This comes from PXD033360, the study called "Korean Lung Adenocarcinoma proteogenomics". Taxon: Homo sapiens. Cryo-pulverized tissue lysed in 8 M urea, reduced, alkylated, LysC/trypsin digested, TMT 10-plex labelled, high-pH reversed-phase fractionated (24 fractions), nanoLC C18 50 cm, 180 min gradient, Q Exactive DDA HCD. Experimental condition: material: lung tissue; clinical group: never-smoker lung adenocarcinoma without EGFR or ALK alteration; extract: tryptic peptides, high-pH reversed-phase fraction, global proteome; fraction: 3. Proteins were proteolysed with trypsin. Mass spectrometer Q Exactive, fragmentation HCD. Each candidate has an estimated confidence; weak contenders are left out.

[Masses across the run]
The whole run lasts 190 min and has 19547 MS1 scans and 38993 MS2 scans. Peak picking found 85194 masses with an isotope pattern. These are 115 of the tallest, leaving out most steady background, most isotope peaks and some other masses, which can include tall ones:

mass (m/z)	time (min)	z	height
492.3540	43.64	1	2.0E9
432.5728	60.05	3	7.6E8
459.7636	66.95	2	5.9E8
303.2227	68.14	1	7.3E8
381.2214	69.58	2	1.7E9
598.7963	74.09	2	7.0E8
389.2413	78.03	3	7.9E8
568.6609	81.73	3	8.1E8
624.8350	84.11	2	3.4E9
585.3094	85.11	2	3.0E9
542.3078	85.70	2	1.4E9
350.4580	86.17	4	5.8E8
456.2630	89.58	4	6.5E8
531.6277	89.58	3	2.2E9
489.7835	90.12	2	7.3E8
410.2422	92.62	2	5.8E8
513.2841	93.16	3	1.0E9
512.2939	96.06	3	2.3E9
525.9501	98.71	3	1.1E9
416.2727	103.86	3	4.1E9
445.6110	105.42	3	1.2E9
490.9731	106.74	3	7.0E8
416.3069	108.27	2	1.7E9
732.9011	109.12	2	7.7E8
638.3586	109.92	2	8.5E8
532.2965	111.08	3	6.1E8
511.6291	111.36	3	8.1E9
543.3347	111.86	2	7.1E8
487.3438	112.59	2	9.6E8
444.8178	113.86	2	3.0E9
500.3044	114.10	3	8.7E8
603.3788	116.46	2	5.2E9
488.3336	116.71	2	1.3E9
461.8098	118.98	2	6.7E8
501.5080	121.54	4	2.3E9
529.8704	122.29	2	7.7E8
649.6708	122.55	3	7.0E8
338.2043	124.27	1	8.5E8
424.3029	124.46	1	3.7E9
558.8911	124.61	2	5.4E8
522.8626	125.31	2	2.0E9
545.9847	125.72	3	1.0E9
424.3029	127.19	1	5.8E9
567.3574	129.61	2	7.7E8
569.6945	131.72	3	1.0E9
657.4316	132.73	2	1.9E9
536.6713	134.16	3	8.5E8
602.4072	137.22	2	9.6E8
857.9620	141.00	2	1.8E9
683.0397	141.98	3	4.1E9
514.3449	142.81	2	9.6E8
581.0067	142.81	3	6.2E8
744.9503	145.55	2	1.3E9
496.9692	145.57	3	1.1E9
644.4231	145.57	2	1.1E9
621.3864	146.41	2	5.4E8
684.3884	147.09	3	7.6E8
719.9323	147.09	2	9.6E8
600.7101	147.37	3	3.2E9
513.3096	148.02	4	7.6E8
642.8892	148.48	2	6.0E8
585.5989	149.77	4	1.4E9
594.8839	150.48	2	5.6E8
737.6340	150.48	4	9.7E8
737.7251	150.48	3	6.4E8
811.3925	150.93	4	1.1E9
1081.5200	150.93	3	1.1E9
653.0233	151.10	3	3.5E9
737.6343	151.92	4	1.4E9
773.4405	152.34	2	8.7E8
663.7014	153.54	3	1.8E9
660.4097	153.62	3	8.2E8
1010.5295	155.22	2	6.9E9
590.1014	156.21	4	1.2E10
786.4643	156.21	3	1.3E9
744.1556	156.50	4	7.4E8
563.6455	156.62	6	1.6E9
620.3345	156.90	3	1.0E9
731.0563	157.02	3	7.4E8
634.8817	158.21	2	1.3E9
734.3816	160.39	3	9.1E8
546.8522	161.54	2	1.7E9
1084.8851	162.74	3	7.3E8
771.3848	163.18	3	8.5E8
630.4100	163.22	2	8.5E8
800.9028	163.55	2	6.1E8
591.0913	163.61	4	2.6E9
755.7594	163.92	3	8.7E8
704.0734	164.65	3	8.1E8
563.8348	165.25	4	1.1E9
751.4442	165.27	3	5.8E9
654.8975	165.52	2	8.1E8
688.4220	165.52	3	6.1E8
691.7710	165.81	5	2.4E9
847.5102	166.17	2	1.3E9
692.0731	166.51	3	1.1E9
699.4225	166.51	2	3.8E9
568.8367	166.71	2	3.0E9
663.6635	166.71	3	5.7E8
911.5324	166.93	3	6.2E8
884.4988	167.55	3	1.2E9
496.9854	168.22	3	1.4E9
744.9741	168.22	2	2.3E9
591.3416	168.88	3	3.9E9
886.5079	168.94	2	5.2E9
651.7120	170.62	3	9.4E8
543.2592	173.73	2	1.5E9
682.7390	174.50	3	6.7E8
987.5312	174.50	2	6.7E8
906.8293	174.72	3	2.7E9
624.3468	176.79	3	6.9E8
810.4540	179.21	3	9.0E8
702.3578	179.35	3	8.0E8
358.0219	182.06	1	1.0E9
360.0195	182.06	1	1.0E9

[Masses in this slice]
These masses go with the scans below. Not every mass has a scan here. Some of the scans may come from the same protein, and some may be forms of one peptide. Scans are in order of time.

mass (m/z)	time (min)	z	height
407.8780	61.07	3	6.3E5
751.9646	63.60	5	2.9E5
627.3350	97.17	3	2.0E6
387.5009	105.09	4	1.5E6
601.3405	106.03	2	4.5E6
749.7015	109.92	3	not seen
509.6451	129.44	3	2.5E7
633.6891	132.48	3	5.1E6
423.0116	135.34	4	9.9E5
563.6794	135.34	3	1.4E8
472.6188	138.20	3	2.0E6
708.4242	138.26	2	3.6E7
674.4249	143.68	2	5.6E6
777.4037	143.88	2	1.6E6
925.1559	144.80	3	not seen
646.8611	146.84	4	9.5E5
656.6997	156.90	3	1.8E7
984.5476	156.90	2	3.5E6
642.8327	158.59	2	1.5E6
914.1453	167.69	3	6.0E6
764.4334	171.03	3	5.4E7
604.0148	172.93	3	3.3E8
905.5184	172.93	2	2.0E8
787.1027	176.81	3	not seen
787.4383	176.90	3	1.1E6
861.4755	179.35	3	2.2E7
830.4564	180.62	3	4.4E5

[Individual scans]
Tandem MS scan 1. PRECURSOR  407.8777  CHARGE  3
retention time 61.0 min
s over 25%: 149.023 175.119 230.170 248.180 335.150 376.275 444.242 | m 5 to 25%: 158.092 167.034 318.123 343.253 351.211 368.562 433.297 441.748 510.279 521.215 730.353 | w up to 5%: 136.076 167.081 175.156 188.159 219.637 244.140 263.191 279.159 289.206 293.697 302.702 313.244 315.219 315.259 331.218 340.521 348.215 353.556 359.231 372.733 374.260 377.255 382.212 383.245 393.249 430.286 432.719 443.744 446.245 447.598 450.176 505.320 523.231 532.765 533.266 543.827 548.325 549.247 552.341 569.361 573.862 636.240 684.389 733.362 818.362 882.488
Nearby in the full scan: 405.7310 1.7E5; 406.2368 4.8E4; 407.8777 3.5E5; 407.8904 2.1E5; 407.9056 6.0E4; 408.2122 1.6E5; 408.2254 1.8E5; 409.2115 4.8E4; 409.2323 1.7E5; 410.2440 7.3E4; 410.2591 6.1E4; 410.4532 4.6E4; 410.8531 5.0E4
Putative IDs:
  [+229.1629]-ISRDADC[+57.0215]R: firm, 99%
Protein: Delta(3,5)-Delta(2,4)-dienoyl-CoA isomerase, mitochondrial (ECH1, Q13011)
What each peak is: y1 +R (175.12) | y2 +C[+57.0215] (335.15) | y3 +D (450.18) | y4 +A (521.22) | y5 +D (636.24) | b1 +[+229.1629]-I (343.25) | b2 +S (430.29) | b3++ +R (293.70) | b4++ +D (351.21) | b6++ +AD (444.24) | y1-NH3 (158.09) | y2-NH3 (318.12) | b3-NH3 (569.36) | b4-NH3 (684.39) | a1 (315.26) | intact tag (230.17)

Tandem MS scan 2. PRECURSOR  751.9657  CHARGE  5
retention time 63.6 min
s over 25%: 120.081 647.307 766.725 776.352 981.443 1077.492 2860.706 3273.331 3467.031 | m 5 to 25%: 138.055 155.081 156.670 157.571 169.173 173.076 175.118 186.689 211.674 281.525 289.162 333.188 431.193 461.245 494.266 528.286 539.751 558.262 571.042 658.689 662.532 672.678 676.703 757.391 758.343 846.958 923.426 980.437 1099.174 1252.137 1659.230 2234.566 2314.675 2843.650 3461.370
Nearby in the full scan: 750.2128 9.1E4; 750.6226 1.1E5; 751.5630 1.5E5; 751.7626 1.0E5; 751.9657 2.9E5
Putative IDs: no confident match

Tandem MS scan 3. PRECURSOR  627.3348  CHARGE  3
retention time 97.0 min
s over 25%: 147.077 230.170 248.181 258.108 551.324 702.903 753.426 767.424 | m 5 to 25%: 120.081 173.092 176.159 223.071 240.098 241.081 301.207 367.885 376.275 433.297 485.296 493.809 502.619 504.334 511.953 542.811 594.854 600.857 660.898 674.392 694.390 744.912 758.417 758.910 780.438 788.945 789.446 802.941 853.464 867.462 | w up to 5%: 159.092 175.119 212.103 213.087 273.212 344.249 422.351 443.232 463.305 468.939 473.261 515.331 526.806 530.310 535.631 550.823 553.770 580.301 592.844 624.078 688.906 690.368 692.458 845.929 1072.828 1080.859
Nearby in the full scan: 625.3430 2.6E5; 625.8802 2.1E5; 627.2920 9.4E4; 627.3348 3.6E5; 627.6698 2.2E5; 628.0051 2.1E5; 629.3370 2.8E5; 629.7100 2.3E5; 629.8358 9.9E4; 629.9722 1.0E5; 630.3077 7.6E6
Putative IDs:
  [+229.1629]-RK[+229.1629]QN[+0.9840]DVFGEAEQ: fair, 65%
  [+229.1629]-RK[+229.1629]Q[+0.9840]NDVFGEAEQ: speculative, 35%
Localization is not certain.
Protein: Rab GDP dissociation inhibitor alpha (GDI1, P31150)
What each peak is, assuming the first: y1 +Q (147.08) | b4++ (493.81) | b5++ +D (551.32) | b6++ +V (600.86) | b7++ +F (674.39) | b8++ +G (702.90) | b9++ +E (767.42) | b10++ +A (802.94) | b11++ +E (867.46) | y2-H2O (258.11) | b4-NH3++ (485.30) | b5-NH3++ (542.81) | b8-NH3++ (694.39) | b9-H2O++ (758.42) | b9-NH3++ (758.91) | F immonium (120.08) | intact tag (230.17)

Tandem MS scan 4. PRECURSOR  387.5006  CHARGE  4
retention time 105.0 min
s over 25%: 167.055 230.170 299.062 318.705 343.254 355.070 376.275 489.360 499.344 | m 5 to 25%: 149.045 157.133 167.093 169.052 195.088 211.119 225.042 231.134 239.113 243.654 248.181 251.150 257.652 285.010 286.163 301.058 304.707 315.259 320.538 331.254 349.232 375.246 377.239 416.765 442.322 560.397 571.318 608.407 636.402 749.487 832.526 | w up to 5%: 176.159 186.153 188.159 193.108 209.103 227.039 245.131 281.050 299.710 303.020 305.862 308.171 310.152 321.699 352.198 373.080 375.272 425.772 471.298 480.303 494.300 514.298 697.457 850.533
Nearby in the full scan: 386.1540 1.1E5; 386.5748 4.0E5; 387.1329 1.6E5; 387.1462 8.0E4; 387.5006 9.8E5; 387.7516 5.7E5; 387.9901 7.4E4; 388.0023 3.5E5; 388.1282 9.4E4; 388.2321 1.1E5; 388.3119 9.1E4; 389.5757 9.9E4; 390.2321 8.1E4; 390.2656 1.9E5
Putative IDs:
  [+229.1629]-IVGHLTHALK[+229.1629]: firm, 99%
Protein: Acetyl-CoA acetyltransferase, mitochondrial (ACAT1, P24752)
What each peak is: y1 +K[+229.1629] (376.28) | y2 +L (489.36) | y3 +A (560.40) | y4 +H (697.46) | y4++ (349.23) | b1 +[+229.1629]-I (343.25) | b2 +V (442.32) | b3 +G (499.34) | b4 +H (636.40) | b4++ (318.71) | b5 +L (749.49) | b5++ (375.25) | b6 +T (850.53) | b6++ (425.77) | b7++ +H (494.30) | b6-H2O (832.53) | b6-H2O++ (416.77) | a1 (315.26) | a4 (608.41) | int. GH-CO (167.09) | int. GH (195.09) | int. HA (209.10) | int. TH-CO (211.12) | int. TH (239.11) | int. HL (251.15) | int. GHL (308.17) | int. THA (310.15) | int. HLT (352.20) | intact tag (230.17)

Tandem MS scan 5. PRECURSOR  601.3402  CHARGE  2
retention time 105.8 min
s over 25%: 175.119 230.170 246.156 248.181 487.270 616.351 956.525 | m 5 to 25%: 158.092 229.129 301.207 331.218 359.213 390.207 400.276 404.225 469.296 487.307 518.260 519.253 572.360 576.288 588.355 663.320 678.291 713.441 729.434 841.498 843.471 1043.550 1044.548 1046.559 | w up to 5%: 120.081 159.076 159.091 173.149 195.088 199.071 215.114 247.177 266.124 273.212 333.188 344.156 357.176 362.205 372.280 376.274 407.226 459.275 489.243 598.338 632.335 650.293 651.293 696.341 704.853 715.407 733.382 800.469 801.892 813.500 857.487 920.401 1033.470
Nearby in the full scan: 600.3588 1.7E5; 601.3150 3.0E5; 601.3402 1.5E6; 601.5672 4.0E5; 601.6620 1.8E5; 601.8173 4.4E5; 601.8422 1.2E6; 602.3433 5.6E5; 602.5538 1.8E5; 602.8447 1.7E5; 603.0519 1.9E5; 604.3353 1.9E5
Putative IDs:
  [+229.1629]-ENLELQAR: fair, 80%
Protein: Zinc finger protein 750 (ZNF750, Q32MQ0), if the peptide is right
What each peak is: y1 +R (175.12) | y2 +A (246.16) | y4 +LQ (487.31) | y5 +E (616.35) | y6 +L (729.43) | y7 +N (843.47) | b1 +[+229.1629]-E (359.21) | b6 (956.53) | y1-NH3 (158.09) | y2-NH3 (229.13) | y5-H2O (598.34) | a1 (331.22) | int. NLE (357.18) | intact tag (230.17)

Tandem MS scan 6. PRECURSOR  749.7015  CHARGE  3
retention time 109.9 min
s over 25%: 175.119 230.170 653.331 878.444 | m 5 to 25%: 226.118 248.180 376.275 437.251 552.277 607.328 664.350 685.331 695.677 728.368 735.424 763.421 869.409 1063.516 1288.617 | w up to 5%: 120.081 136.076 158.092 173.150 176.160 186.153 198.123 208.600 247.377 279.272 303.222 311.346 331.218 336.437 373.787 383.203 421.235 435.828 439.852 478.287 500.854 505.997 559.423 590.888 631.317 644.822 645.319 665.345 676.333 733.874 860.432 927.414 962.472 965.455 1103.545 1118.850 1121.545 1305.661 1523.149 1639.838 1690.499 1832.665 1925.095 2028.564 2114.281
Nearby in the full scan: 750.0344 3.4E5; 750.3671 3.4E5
Putative IDs:
  [+229.1629]-TFEGVDPQTTSM[+15.9949]RDVYR: firm, 99%
Protein: Rab GDP dissociation inhibitor alpha (GDI1, P31150)
What each peak is: y1 +R (175.12) | y3 +VY (437.25) | y4 +D (552.28) | y11++ (685.33) | b1 +[+229.1629]-T (331.22) | b2 +F (478.29) | b3 +E (607.33) | b4 +G (664.35) | b5 +V (763.42) | b6 +D (878.44) | b10 (1305.66) | y1-NH3 (158.09) | y11-CH4SO++ (653.33) | b6-H2O (860.43) | b10-NH3 (1288.62) | a1 (303.22) | a5 (735.42) | prec-CH4SO+++ (728.37) | F immonium (120.08) | Y immonium (136.08) | intact tag (230.17)

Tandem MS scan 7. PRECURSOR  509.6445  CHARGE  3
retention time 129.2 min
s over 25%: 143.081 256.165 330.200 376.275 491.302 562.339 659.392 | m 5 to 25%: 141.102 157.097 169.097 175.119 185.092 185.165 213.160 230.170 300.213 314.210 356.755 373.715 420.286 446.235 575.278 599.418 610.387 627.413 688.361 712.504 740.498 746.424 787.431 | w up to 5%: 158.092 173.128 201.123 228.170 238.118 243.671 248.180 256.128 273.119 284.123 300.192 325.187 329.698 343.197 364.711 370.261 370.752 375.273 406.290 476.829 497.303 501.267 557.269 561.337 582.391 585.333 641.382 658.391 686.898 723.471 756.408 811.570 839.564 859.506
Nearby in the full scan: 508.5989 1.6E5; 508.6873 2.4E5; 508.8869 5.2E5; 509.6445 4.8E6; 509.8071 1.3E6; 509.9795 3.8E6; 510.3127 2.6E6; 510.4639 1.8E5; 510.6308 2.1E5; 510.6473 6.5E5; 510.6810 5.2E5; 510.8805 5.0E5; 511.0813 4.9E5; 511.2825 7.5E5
Putative IDs:
  [+229.1629]-RGALIVLEGVDR: firm, 99%
Protein: Thymidylate kinase (DTYMK, P23919)
What each peak is: y1 +R (175.12) | y4 +GVD (446.24) | y5 +E (575.28) | y6 +L (688.36) | y7 +V (787.43) | b4 (627.41) | b4++ (314.21) | b5 +I (740.50) | b5++ (370.75) | b6 +V (839.56) | b6++ (420.29) | b7++ +L (476.83) | y1-NH3 (158.09) | y2-NH3 (273.12) | y5-H2O (557.27) | b3-NH3 (497.30) | b4-NH3 (610.39) | b5-NH3 (723.47) | a4 (599.42) | a5 (712.50) | a6 (811.57) | intact tag (230.17)

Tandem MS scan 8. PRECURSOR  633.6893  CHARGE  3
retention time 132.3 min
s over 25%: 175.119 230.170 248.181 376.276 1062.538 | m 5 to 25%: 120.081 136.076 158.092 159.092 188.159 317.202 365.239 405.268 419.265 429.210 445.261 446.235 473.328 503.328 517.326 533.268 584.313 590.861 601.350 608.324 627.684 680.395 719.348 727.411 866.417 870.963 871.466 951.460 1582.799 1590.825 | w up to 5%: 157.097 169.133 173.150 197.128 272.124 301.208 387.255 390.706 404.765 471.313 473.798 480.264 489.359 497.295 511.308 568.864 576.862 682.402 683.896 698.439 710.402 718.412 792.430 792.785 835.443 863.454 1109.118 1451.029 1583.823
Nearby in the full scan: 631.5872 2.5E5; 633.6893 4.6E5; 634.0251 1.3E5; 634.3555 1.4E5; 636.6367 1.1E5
Putative IDs:
  [+229.1629]-SYK[+229.1629]PVFWSPSSR: firm, 99%
Protein: Isoleucine--tRNA ligase, mitochondrial (IARS2, Q9NSE4)
What each peak is: y1 +R (175.12) | y4 +PSS (446.24) | y5 +S (533.27) | y6 +W (719.35) | y7 +F (866.42) | y9 +PV (1062.54) | y10++ +K[+229.1629] (710.40) | b1 +[+229.1629]-S (317.20) | b2 +Y (480.26) | b3++ +K[+229.1629] (419.27) | b5++ +PV (517.33) | b6++ +F (590.86) | b7++ +W (683.90) | b8++ +S (727.41) | y1-NH3 (158.09) | y4-NH3 (429.21) | b8-H2O++ (718.41) | prec-H2O+++ (627.68) | int. SPS (272.12) | F immonium (120.08) | Y immonium (136.08) | W immonium (159.09) | intact tag (230.17)

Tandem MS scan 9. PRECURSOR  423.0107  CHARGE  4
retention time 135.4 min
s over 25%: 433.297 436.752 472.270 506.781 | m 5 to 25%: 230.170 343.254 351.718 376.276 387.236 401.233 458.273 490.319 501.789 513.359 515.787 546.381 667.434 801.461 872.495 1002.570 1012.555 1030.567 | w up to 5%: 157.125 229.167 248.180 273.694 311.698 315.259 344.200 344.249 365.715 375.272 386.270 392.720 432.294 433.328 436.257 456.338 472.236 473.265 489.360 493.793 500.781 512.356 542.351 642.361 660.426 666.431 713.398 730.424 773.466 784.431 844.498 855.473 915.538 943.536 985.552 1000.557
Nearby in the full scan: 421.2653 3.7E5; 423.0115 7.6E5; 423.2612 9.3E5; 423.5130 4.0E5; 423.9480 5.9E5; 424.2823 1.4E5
Putative IDs:
  [+229.1629]-RLC[+57.0215]AAAASILGK[+229.1629]: firm, 99%
Protein: D-dopachrome decarboxylase (DDT, P30046) (or a close relative)
What each peak is: y1 +K[+229.1629] (376.28) | y2 +G (433.30) | y3 +L (546.38) | y3++ (273.69) | b1 +[+229.1629]-R (386.27) | b4 +LC[+57.0215]A (730.42) | b4++ (365.72) | b5 +A (801.46) | b5++ (401.23) | b6 +A (872.50) | b6++ (436.75) | b7 +A (943.54) | b7++ (472.27) | b8 +S (1030.57) | b8++ (515.79) | b3-NH3 (642.36) | b4-NH3 (713.40) | b5-NH3 (784.43) | b5-NH3++ (392.72) | b6-NH3 (855.47) | b8-H2O (1012.56) | b8-H2O++ (506.78) | a5 (773.47) | a6 (844.50) | a7 (915.54) | a8 (1002.57) | intact tag (230.17)

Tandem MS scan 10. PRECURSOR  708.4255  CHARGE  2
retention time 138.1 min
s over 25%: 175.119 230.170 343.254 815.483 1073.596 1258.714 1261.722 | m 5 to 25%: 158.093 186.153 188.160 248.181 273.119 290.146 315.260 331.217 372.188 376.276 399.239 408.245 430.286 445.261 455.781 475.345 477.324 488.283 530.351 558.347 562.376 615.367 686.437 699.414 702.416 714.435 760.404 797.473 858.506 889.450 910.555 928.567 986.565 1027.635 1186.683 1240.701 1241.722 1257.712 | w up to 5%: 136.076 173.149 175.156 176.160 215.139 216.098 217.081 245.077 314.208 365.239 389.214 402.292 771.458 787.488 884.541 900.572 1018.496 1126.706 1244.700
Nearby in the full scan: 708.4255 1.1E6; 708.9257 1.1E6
Putative IDs:
  [+229.1629]-LSQGVTLVVDR: firm, 99%
Protein: Thymidylate kinase (DTYMK, P23919)
What each peak is: y1 +R (175.12) | y2 +D (290.15) | y3 +V (389.21) | y4 +V (488.28) | y6 +TL (702.42) | y8 +GV (858.51) | y9 +Q (986.57) | y10 +S (1073.60) | b1 +[+229.1629]-L (343.25) | b2 +S (430.29) | b3 +Q (558.35) | b4 +G (615.37) | b5 +V (714.44) | b6 +T (815.48) | b7 +L (928.57) | b8 +V (1027.64) | b9 +V (1126.71) | b10 +D (1241.72) | y1-NH3 (158.09) | y2-NH3 (273.12) | y3-NH3 (372.19) | b6-H2O (797.47) | b7-H2O (910.56) | a1 (315.26) | a2 (402.29) | a3 (530.35) | a5 (686.44) | a6 (787.49) | a7 (900.57) | prec-H2O++ (699.41) | int. TL (215.14) | int. SQ (216.10) | int. VTL (314.21) | intact tag (230.17)

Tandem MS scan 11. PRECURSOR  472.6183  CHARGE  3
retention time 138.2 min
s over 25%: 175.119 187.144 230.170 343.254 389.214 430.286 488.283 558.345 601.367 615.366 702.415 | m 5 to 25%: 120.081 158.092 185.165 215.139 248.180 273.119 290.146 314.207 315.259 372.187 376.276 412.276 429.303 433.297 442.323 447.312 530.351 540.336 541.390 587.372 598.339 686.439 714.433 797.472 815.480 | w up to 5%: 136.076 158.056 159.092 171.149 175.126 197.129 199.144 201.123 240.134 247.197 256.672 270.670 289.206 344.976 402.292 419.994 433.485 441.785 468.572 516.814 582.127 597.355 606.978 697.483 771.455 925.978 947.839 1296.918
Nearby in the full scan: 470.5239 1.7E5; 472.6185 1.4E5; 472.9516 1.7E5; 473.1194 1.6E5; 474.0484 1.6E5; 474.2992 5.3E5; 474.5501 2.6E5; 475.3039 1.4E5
Same neutral mass as scan 10, in a different charge state and at about the same time. Recurring here: scan 10's b4, b5, b6, y1, y2, y3, y4 and y6.
Putative IDs:
  [+229.1629]-LSQGVTLVVDR: firm, 99%
Protein: Thymidylate kinase (DTYMK, P23919)
What each peak is: y1 +R (175.12) | y2 +D (290.15) | y3 +V (389.21) | y4 +V (488.28) | y5 +L (601.37) | y6 +T (702.42) | b1 +[+229.1629]-L (343.25) | b2 +S (430.29) | b3 +Q (558.35) | b4 +G (615.37) | b5 +V (714.43) | b6 +T (815.48) | y1-NH3 (158.09) | y2-NH3 (273.12) | y3-NH3 (372.19) | b2-H2O (412.28) | b3-H2O (540.34) | b4-H2O (597.36) | b4-NH3 (598.34) | b6-H2O (797.47) | a1 (315.26) | a2 (402.29) | a3 (530.35) | a4 (587.37) | a5 (686.44) | int. VV-CO (171.15) | int. TL-CO (187.14) | int. TL-H2O (197.13) | int. VV (199.14) | int. VT (201.12) | int. TL (215.14) | int. VTL (314.21) | intact tag (230.17)

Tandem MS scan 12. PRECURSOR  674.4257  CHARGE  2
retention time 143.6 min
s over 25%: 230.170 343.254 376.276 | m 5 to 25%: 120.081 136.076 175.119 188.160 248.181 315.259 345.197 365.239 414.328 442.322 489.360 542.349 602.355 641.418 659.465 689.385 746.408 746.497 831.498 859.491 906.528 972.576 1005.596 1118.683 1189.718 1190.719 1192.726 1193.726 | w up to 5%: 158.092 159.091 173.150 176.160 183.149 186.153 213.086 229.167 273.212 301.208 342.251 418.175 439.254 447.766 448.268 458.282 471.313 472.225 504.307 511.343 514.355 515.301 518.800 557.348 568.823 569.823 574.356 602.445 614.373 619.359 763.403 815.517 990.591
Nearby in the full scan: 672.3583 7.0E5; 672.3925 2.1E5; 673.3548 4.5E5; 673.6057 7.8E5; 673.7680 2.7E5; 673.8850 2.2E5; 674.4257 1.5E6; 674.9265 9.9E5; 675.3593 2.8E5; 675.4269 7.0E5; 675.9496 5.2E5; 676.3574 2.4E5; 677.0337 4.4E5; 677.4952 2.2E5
Putative IDs:
  [+229.1629]-LVC[+57.0215]SGLLK[+229.1629]: firm, 99%
Protein: Prenylcysteine oxidase 1-like (PCYOX1L, Q8NBM8)
What each peak is: y1 +K[+229.1629] (376.28) | y2 +L (489.36) | y3 +L (602.45) | y4 +G (659.47) | y5 +S (746.50) | y6 +C[+57.0215] (906.53) | y7 +V (1005.60) | b1 +[+229.1629]-L (343.25) | b2 +V (442.32) | b3 +C[+57.0215] (602.36) | b4 +S (689.39) | b5 +G (746.41) | b6 +L (859.49) | b7 +L (972.58) | y5-NH3++ (365.24) | a1 (315.26) | a2 (414.33) | a3 (574.36) | a6 (831.50) | int. C[+57.0215]SGL (418.18) | intact tag (230.17)

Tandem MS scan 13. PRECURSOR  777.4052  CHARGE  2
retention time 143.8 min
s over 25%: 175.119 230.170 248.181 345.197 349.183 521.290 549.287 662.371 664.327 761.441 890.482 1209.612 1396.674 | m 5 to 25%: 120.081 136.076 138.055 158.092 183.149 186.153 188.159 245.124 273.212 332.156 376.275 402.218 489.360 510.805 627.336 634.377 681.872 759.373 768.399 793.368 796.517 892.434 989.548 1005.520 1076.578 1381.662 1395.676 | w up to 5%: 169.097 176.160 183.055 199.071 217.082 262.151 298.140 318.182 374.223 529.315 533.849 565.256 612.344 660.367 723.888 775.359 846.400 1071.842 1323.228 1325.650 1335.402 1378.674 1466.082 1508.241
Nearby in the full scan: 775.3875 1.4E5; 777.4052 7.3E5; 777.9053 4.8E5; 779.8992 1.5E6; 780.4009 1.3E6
Putative IDs:
  [+229.1629]-DGFLVEVSESSR: firm, 99%
Protein: Active breakpoint cluster region-related protein (ABR, Q12979)
What each peak is: y1 +R (175.12) | y2 +S (262.15) | y3 +S (349.18) | y5 +SE (565.26) | y6 +V (664.33) | y7 +E (793.37) | y8 +V (892.43) | y9 +L (1005.52) | y11 +GF (1209.61) | b1 +[+229.1629]-D (345.20) | b2 +G (402.22) | b3 +F (549.29) | b4 +L (662.37) | b5 +V (761.44) | b6 +E (890.48) | b7 +V (989.55) | b8 +S (1076.58) | y1-NH3 (158.09) | y2-NH3 (245.12) | y3-NH3 (332.16) | y7-H2O (775.36) | a2 (374.22) | a3 (521.29) | a4 (634.38) | prec-H2O++ (768.40) | int. SE-H2O (199.07) | int. SE (217.08) | int. GFL (318.18) | F immonium (120.08) | intact tag (230.17)

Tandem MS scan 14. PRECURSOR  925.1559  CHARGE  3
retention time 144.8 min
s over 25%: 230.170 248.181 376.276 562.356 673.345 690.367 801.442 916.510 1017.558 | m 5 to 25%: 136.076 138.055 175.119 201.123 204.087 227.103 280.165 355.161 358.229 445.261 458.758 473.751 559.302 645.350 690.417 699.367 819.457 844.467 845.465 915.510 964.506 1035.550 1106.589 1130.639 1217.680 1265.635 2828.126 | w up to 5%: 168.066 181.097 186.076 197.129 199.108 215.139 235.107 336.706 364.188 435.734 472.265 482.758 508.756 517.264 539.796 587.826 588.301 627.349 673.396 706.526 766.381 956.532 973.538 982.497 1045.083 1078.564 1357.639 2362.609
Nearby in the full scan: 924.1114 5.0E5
Putative IDs:
  QSNNK[+229.1629]YAASSYLSLTPEQWK[+229.1629]: firm, 99%
Protein: Immunoglobulin lambda-1 light chain (P0DOX8) (or a close relative)
What each peak is: y1 +K[+229.1629] (376.28) | y2 +W (562.36) | y3 +Q (690.42) | y4 +E (819.46) | y5 +P (916.51) | y5++ (458.76) | y6 +T (1017.56) | y7 +L (1130.64) | y8 +S (1217.68) | b5 (801.44) | b6 +Y (964.51) | b6++ (482.76) | b7 +A (1035.55) | b8 +A (1106.59) | b6-H2O++ (473.75) | b9-H2O++ (588.30) | int. TP-H2O (181.10) | int. LT-H2O (197.13) | int. TP (199.11) | int. LS (201.12) | int. LT (215.14) | int. PE (227.10) | int. YA (235.11) | int. PEQ (355.16) | int. SYL (364.19) | Y immonium (136.08) | intact tag (230.17)

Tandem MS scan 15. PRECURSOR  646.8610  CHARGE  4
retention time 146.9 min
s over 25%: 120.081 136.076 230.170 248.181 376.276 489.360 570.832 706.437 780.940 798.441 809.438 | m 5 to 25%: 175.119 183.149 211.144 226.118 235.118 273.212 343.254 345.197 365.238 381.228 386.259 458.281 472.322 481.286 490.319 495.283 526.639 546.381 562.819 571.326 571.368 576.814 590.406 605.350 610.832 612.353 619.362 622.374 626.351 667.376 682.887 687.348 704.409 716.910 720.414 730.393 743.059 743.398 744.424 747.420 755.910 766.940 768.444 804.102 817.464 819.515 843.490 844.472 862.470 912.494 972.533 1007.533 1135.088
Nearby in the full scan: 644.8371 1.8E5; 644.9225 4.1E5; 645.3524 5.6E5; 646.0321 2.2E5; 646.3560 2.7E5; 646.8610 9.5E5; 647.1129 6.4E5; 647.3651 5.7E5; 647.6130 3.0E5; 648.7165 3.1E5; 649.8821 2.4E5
Putative IDs:
  [+229.1629]-DLFRVEYVIGRYPQENK[+229.1629]: firm, 99%
Protein: Coagulation factor XIII A chain (F13A1, P00488)
What each peak is: y1 +K[+229.1629] (376.28) | y2 +N (490.32) | y3 +E (619.36) | y4 +Q (747.42) | y5 +P (844.47) | y6 +Y (1007.53) | y8++ +GR (610.83) | y9++ +I (667.38) | y10++ +V (716.91) | y11++ +Y (798.44) | y13++ +VE (912.49) | b1 +[+229.1629]-D (345.20) | b2 +L (458.28) | b3 +F (605.35) | b4++ +R (381.23) | b6++ +VE (495.28) | b7++ +Y (576.81) | b8++ +V (626.35) | b9++ +I (682.89) | b11+++ +GR (526.64) | y4-NH3 (730.39) | b4-NH3 (744.42) | b5-NH3 (843.49) | b6-NH3 (972.53) | b11-NH3++ (780.94) | b12-NH3++ (862.47) | int. PQ (226.12) | F immonium (120.08) | Y immonium (136.08) | intact tag (230.17)

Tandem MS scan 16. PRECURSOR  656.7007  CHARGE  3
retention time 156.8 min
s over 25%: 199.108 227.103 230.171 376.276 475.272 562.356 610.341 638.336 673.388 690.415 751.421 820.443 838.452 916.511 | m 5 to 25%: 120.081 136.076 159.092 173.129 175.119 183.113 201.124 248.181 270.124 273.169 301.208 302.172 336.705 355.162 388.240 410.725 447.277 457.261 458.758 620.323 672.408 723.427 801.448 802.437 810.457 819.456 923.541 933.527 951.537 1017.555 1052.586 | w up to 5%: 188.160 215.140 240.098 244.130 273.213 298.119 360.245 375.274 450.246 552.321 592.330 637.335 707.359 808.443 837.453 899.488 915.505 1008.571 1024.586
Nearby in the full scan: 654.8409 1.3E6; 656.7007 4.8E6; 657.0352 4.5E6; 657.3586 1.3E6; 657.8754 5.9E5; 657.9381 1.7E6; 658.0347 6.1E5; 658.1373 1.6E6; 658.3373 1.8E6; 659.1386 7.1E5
Relative to scan 14, the neutral mass is about 805.37 Da lighter. The peaks in common include scan 14's y1, y2, y3, y4, y5, y5++ and y6.
Putative IDs:
  [+229.1629]-ASSYLSLTPEQWK[+229.1629]: firm, 99%
Protein: Immunoglobulin lambda-1 light chain (P0DOX8) (or a close relative)
What each peak is: y1 +K[+229.1629] (376.28) | y2 +W (562.36) | y3 +Q (690.42) | y4 +E (819.46) | y5 +P (916.51) | y5++ (458.76) | y6 +T (1017.56) | b1 +[+229.1629]-A (301.21) | b2 +S (388.24) | b3 +S (475.27) | b4 +Y (638.34) | b5 +L (751.42) | b6 +S (838.45) | b7 +L (951.54) | b8 +T (1052.59) | y2-NH3++ (273.17) | y3-H2O (672.41) | y3-NH3 (673.39) | y4-H2O (801.45) | y4-NH3 (802.44) | y5-NH3 (899.49) | y5-NH3++ (450.25) | b3-H2O (457.26) | b4-H2O (620.32) | b6-H2O (820.44) | b7-H2O (933.53) | a1 (273.21) | a2 (360.25) | a3 (447.28) | a4 (610.34) | a5 (723.43) | a6 (810.46) | a7 (923.54) | a8 (1024.59) | int. LS-CO (173.13) | int. LS-H2O (183.11) | int. TP (199.11) | int. LS (201.12) | int. LT (215.14) | int. PE (227.10) | int. SLT (302.17) | int. PEQ (355.16) | Y immonium (136.08) | W immonium (159.09) | intact tag (230.17)

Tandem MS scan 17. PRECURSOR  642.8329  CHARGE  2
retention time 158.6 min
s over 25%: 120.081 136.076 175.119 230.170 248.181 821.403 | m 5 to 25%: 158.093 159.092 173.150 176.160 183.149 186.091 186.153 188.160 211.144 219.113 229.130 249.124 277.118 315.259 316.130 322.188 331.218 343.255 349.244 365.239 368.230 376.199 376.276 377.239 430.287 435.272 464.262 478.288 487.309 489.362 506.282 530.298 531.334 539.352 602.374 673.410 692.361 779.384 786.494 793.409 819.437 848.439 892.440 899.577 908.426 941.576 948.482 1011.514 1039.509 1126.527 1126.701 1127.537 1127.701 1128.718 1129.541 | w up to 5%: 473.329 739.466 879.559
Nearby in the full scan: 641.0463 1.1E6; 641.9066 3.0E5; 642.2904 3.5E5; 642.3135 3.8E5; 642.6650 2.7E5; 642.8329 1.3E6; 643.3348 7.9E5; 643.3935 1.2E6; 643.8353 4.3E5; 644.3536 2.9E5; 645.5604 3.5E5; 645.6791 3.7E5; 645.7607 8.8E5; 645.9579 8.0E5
Putative IDs:
  [+229.1629]-FEWEAFAR: firm, 99%
Protein: Phosphoglycerate kinase 1 (PGK1, P00558)
What each peak is: y1 +R (175.12) | y4 +AFA (464.26) | y6 +WE (779.38) | y7 +E (908.43) | b1 +[+229.1629]-F (377.24) | b2 +E (506.28) | b3 +W (692.36) | b4 +E (821.40) | b5 +A (892.44) | b6 +F (1039.51) | y1-NH3 (158.09) | y2-NH3 (229.13) | y3-NH3 (376.20) | a1 (349.24) | a2 (478.29) | a4 (793.41) | a6 (1011.51) | F immonium (120.08) | W immonium (159.09) | intact tag (230.17)

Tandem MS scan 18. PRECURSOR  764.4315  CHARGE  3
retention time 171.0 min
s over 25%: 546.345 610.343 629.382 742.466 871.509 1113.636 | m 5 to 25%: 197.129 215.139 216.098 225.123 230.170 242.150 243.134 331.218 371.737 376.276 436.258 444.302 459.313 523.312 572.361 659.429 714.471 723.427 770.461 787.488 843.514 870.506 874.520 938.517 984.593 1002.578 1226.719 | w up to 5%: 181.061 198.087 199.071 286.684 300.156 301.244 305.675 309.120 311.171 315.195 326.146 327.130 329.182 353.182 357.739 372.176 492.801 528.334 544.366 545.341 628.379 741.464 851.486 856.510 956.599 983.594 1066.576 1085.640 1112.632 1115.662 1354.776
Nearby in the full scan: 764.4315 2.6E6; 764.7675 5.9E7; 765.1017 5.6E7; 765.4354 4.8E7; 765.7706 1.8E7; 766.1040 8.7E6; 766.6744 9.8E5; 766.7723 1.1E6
Putative IDs:
  [+229.1629]-VLQ[+0.9840]GLEIELQSQLSM[+15.9949]K[+229.1629]: good, 85%
Protein: Keratin, type I cytoskeletal 16 (KRT16, P08779) (or a close relative), a common contaminant
What each peak is: y1 +K[+229.1629] (376.28) | y2 +M[+15.9949] (523.31) | y3 +S (610.34) | y3++ (305.68) | y4 +L (723.43) | y5 +Q (851.49) | y6 +S (938.52) | y7 +Q (1066.58) | b5 (741.46) | b6 +E (870.51) | b7 +I (983.59) | b8 +E (1112.63) | y2-CH4SO (459.31) | y3-CH4SO (546.35) | y4-CH4SO (659.43) | y5-CH4SO (787.49) | y6-CH4SO (874.52) | y7-CH4SO (1002.58) | y8-CH4SO (1115.66) | a1 (301.24) | intact tag (230.17)

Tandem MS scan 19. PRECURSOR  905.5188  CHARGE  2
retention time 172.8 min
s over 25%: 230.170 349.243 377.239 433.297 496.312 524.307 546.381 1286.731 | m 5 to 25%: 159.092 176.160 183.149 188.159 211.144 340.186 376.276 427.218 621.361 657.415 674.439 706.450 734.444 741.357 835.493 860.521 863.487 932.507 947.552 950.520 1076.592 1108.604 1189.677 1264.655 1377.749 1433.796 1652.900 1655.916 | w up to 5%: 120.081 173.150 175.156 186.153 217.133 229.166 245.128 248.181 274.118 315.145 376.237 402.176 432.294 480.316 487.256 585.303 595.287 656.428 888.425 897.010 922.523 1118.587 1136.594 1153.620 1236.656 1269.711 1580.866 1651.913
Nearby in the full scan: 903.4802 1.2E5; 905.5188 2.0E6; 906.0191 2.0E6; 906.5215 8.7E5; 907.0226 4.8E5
Putative IDs:
  [+229.1629]-FFPLESWQIGK[+229.1629]: firm, 99%
Protein: D-dopachrome decarboxylase (DDT, P30046)
What each peak is: y1 +K[+229.1629] (376.28) | y2 +G (433.30) | y3 +I (546.38) | y4 +Q (674.44) | y5 +W (860.52) | y6 +S (947.55) | y7 +E (1076.59) | y8 +L (1189.68) | y9 +P (1286.73) | y10 +F (1433.80) | b1 +[+229.1629]-F (377.24) | b2 +F (524.31) | b3 +P (621.36) | b4 +L (734.44) | b5 +E (863.49) | b6 +S (950.52) | b7 +W (1136.59) | b8 +Q (1264.66) | b9 +I (1377.75) | y4-H2O (656.43) | y4-NH3 (657.42) | y9-NH3 (1269.71) | b6-H2O (932.51) | b7-H2O (1118.59) | a1 (349.24) | a2 (496.31) | a4 (706.45) | a5 (835.49) | a6 (922.52) | a7 (1108.60) | a8 (1236.66) | prec-NH3++ (897.01) | int. PL-CO (183.15) | int. PL (211.14) | int. FP-CO (217.13) | int. FP (245.13) | int. SW (274.12) | int. WQ (315.15) | int. PLE (340.19) | int. SWQ (402.18) | int. PLES (427.22) | int. FPLE (487.26) | int. PLESWQ (741.36) | F immonium (120.08) | W immonium (159.09) | intact tag (230.17)

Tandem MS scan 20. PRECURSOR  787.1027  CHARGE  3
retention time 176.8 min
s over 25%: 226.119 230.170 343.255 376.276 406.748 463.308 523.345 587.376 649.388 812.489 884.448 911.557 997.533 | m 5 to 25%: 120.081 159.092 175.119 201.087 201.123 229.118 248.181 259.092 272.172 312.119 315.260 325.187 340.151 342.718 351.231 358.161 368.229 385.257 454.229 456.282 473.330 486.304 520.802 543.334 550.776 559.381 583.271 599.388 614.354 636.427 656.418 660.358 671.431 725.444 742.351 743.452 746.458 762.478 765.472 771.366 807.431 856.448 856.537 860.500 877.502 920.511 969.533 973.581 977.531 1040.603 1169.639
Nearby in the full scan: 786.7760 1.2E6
Putative IDs:
  [+229.1629]-IPFPQVEEAELDLWSK[+229.1629]: firm, 99%
Protein: Cytosolic phospholipase A2 gamma (PLA2G4C, Q9UP65)
What each peak is: y1 +K[+229.1629] (376.28) | y2 +S (463.31) | y3 +W (649.39) | y4 +L (762.48) | y5 +D (877.50) | y9++ (660.36) | b1 +[+229.1629]-I (343.26) | b3 +PF (587.38) | b5 +PQ (812.49) | b6 +V (911.56) | b7 +E (1040.60) | b8 +E (1169.64) | a1 (315.26) | a3 (559.38) | int. EA (201.09) | int. VE-CO (201.12) | int. PQ (226.12) | int. VE (229.12) | int. EE (259.09) | int. PQV (325.19) | int. VEE-H2O (340.15) | int. VEE (358.16) | int. PQVE (454.23) | int. PQVEE (583.27) | F immonium (120.08) | W immonium (159.09) | intact tag (230.17)

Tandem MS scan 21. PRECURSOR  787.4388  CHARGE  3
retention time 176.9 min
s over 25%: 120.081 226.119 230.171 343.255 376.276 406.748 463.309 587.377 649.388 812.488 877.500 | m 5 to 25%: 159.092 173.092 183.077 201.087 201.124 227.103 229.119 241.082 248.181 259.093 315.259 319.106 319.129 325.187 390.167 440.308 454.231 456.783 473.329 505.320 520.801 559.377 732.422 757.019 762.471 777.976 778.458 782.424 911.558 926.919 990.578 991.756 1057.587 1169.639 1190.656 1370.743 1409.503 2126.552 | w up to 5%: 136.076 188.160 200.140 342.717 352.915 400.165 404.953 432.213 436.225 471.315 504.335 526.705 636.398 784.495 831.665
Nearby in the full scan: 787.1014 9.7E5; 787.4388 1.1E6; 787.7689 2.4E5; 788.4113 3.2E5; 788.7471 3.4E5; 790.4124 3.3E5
Putative IDs:
  [+229.1629]-IPFPQVEEAELDLWSK[+229.1629] via the M+1 peak: firm, 99%
Protein: Cytosolic phospholipase A2 gamma (PLA2G4C, Q9UP65)
What each peak is: y1 +K[+229.1629] (376.28) | y2 +S (463.31) | y3 +W (649.39) | y4 +L (762.47) | y5 +D (877.50) | y6 +L (990.58) | y8 +AE (1190.66) | b1 +[+229.1629]-I (343.26) | b2 +P (440.31) | b3 +F (587.38) | b5 +PQ (812.49) | b6 +V (911.56) | b8 +EE (1169.64) | a1 (315.26) | a3 (559.38) | a5 (784.50) | int. EA-CO (173.09) | int. EA-H2O (183.08) | int. EA (201.09) | int. VE-CO (201.12) | int. PQ (226.12) | int. VE (229.12) | int. EE-H2O (241.08) | int. EE (259.09) | int. PQV (325.19) | int. PQVE (454.23) | F immonium (120.08) | W immonium (159.09) | intact tag (230.17)

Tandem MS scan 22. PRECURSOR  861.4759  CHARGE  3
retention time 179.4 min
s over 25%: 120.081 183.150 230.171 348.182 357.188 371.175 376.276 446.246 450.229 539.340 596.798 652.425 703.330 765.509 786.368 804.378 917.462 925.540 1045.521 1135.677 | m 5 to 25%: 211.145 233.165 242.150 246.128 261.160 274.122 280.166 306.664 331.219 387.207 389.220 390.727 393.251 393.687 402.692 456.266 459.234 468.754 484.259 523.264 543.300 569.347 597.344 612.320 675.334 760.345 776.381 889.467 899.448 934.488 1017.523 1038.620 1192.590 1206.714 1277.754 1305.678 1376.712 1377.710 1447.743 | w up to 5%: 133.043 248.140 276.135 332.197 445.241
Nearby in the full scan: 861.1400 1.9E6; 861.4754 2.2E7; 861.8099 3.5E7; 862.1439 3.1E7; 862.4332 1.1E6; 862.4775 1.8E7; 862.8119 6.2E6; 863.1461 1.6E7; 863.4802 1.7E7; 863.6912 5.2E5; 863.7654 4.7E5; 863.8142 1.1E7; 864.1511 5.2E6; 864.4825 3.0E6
Putative IDs:
  [+229.1629]-TDPC[+57.0215]TLQFLAAPIC[+57.0215]LLYK[+229.1629]: firm, 99%
Protein: Polyunsaturated fatty acid 5-lipoxygenase (ALOX5, P09917)
What each peak is: y1 +K[+229.1629] (376.28) | y2 +Y (539.34) | y3 +L (652.43) | y4 +L (765.51) | y5 +C[+57.0215] (925.54) | y6 +I (1038.62) | y7 +P (1135.68) | y8 +A (1206.71) | y9 +A (1277.75) | b1 +[+229.1629]-T (331.22) | b2 +D (446.25) | b3 +P (543.30) | b4 +C[+57.0215] (703.33) | b5 +T (804.38) | b6 +L (917.46) | b7 +Q (1045.52) | b8 +F (1192.59) | b9 +L (1305.68) | b10 +A (1376.71) | b11 +A (1447.74) | b5-H2O (786.37) | b6-H2O (899.45) | a4 (675.33) | a5 (776.38) | a6 (889.47) | a7 (1017.52) | int. PI-CO (183.15) | int. PI (211.15) | int. FL-CO (233.17) | int. LQ (242.15) | int. IC[+57.0215]-CO (246.13) | int. QF-CO (248.14) | int. FL (261.16) | int. IC[+57.0215] (274.12) | int. QF (276.14) | int. FLA (332.20) | int. PIC[+57.0215] (371.18) | int. IC[+57.0215]L (387.21) | int. LQF (389.22) | int. PIC[+57.0215]L (484.26) | int. PIC[+57.0215]LL (597.34) | F immonium (120.08) | C(cam) immonium (133.04) | intact tag (230.17) | b10 isotope (1377.71)

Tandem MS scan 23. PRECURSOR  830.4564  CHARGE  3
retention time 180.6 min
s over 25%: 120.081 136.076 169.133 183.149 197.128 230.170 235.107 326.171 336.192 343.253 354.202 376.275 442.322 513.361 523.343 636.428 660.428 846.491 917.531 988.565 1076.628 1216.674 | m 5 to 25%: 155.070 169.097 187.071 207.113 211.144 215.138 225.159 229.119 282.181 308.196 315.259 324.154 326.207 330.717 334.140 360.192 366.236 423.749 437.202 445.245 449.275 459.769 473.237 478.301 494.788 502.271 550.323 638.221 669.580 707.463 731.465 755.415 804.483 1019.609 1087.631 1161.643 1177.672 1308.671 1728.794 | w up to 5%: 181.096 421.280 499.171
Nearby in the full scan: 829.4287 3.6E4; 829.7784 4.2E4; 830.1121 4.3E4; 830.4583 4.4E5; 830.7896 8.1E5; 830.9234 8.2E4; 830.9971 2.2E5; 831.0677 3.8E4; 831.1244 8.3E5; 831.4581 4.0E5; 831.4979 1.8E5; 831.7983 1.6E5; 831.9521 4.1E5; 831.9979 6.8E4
Putative IDs:
  [+229.1629]-IVAFADAAVEPIDFPIAPVYAA: firm, 99%
Protein: Acetyl-CoA acetyltransferase, mitochondrial (ACAT1, P24752)
What each peak is: y3 +YAA (324.15) | b1 +[+229.1629]-I (343.25) | b2 +V (442.32) | b3 +A (513.36) | b4 +F (660.43) | b5 +A (731.47) | b6 +D (846.49) | b7 +A (917.53) | b8 +A (988.57) | b9 +V (1087.63) | b10 +E (1216.67) | a1 (315.26) | int. PIA (282.18) | int. VEP (326.17) | int. FAD (334.14) | int. PVY (360.19) | int. PIDF (473.24) | int. PIAPV (478.30) | F immonium (120.08) | Y immonium (136.08) | intact tag (230.17)

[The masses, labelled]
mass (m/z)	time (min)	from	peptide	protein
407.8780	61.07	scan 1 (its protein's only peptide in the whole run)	[+229.1629]-ISRDADC[+57.0215]R	ECH1 (rests on one peptide)
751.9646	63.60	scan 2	unassigned	-
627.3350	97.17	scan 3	[+229.1629]-RK[+229.1629]QN[+0.9840]DVFGEAEQ (site uncertain)	GDI1
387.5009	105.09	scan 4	[+229.1629]-IVGHLTHALK[+229.1629]	ACAT1
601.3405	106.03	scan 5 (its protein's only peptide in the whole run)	[+229.1629]-ENLELQAR (uncertain)	ZNF750, if the peptide is right (rests on one peptide)
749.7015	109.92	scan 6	[+229.1629]-TFEGVDPQTTSM[+15.9949]RDVYR	GDI1
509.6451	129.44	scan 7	[+229.1629]-RGALIVLEGVDR	DTYMK
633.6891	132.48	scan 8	[+229.1629]-SYK[+229.1629]PVFWSPSSR	IARS2
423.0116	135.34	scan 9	[+229.1629]-RLC[+57.0215]AAAASILGK[+229.1629]	DDT (or a close relative)
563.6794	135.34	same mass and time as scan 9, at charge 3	[+229.1629]-RLC[+57.0215]AAAASILGK[+229.1629]	DDT (or a close relative)
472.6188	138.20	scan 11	[+229.1629]-LSQGVTLVVDR	DTYMK
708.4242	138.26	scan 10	[+229.1629]-LSQGVTLVVDR	DTYMK
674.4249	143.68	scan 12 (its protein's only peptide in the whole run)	[+229.1629]-LVC[+57.0215]SGLLK[+229.1629]	PCYOX1L (rests on one peptide)
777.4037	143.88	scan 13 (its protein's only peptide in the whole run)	[+229.1629]-DGFLVEVSESSR	ABR (rests on one peptide)
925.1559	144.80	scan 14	QSNNK[+229.1629]YAASSYLSLTPEQWK[+229.1629]	Immunoglobulin lambda-1 light chain (P0DOX8) (or a close relative)
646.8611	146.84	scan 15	[+229.1629]-DLFRVEYVIGRYPQENK[+229.1629]	F13A1
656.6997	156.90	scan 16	[+229.1629]-ASSYLSLTPEQWK[+229.1629]	Immunoglobulin lambda-1 light chain (P0DOX8) (or a close relative)
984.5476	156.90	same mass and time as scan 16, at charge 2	[+229.1629]-ASSYLSLTPEQWK[+229.1629]	Immunoglobulin lambda-1 light chain (P0DOX8) (or a close relative)
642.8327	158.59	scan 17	[+229.1629]-FEWEAFAR	PGK1
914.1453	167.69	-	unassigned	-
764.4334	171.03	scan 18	[+229.1629]-VLQ[+0.9840]GLEIELQSQLSM[+15.9949]K[+229.1629]	KRT16 (or a close relative), a contaminant
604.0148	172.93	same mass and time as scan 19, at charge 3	[+229.1629]-FFPLESWQIGK[+229.1629]	DDT
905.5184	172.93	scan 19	[+229.1629]-FFPLESWQIGK[+229.1629]	DDT
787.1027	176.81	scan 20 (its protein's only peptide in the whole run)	[+229.1629]-IPFPQVEEAELDLWSK[+229.1629]	PLA2G4C (rests on one peptide)
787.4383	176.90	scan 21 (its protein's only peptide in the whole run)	[+229.1629]-IPFPQVEEAELDLWSK[+229.1629] via the M+1 peak	PLA2G4C (rests on one peptide)
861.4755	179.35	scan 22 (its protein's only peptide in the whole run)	[+229.1629]-TDPC[+57.0215]TLQFLAAPIC[+57.0215]LLYK[+229.1629]	ALOX5 (rests on one peptide)
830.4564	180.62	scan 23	[+229.1629]-IVAFADAAVEPIDFPIAPVYAA	ACAT1

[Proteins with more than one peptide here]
- Scans 3 and 6: 2 peptides of Rab GDP dissociation inhibitor alpha (GDI1, P31150). These scans cover residues 157-173 and 436-447 of its 447 residues.
- Scans 4 and 23: 2 peptides of Acetyl-CoA acetyltransferase, mitochondrial (ACAT1, P24752). These scans cover residues 312-333 and 394-403 of its 427 residues.
- Scans 7, 10 and 11: 2 peptides of Thymidylate kinase (DTYMK, P23919). These scans cover residues 5-16 and 87-97 of its 212 residues.
- Scans 9 and 19: 2 peptides of D-dopachrome decarboxylase (DDT, P30046). These scans cover residues 22-33 and 100-110 of its 118 residues. 1 of the peptides could also come from a close relative.
- Scans 14 and 16: 2 peptides of Immunoglobulin lambda-1 light chain (P0DOX8). These scans cover residues 171-190 of its 216 residues. Each could also come from a close relative.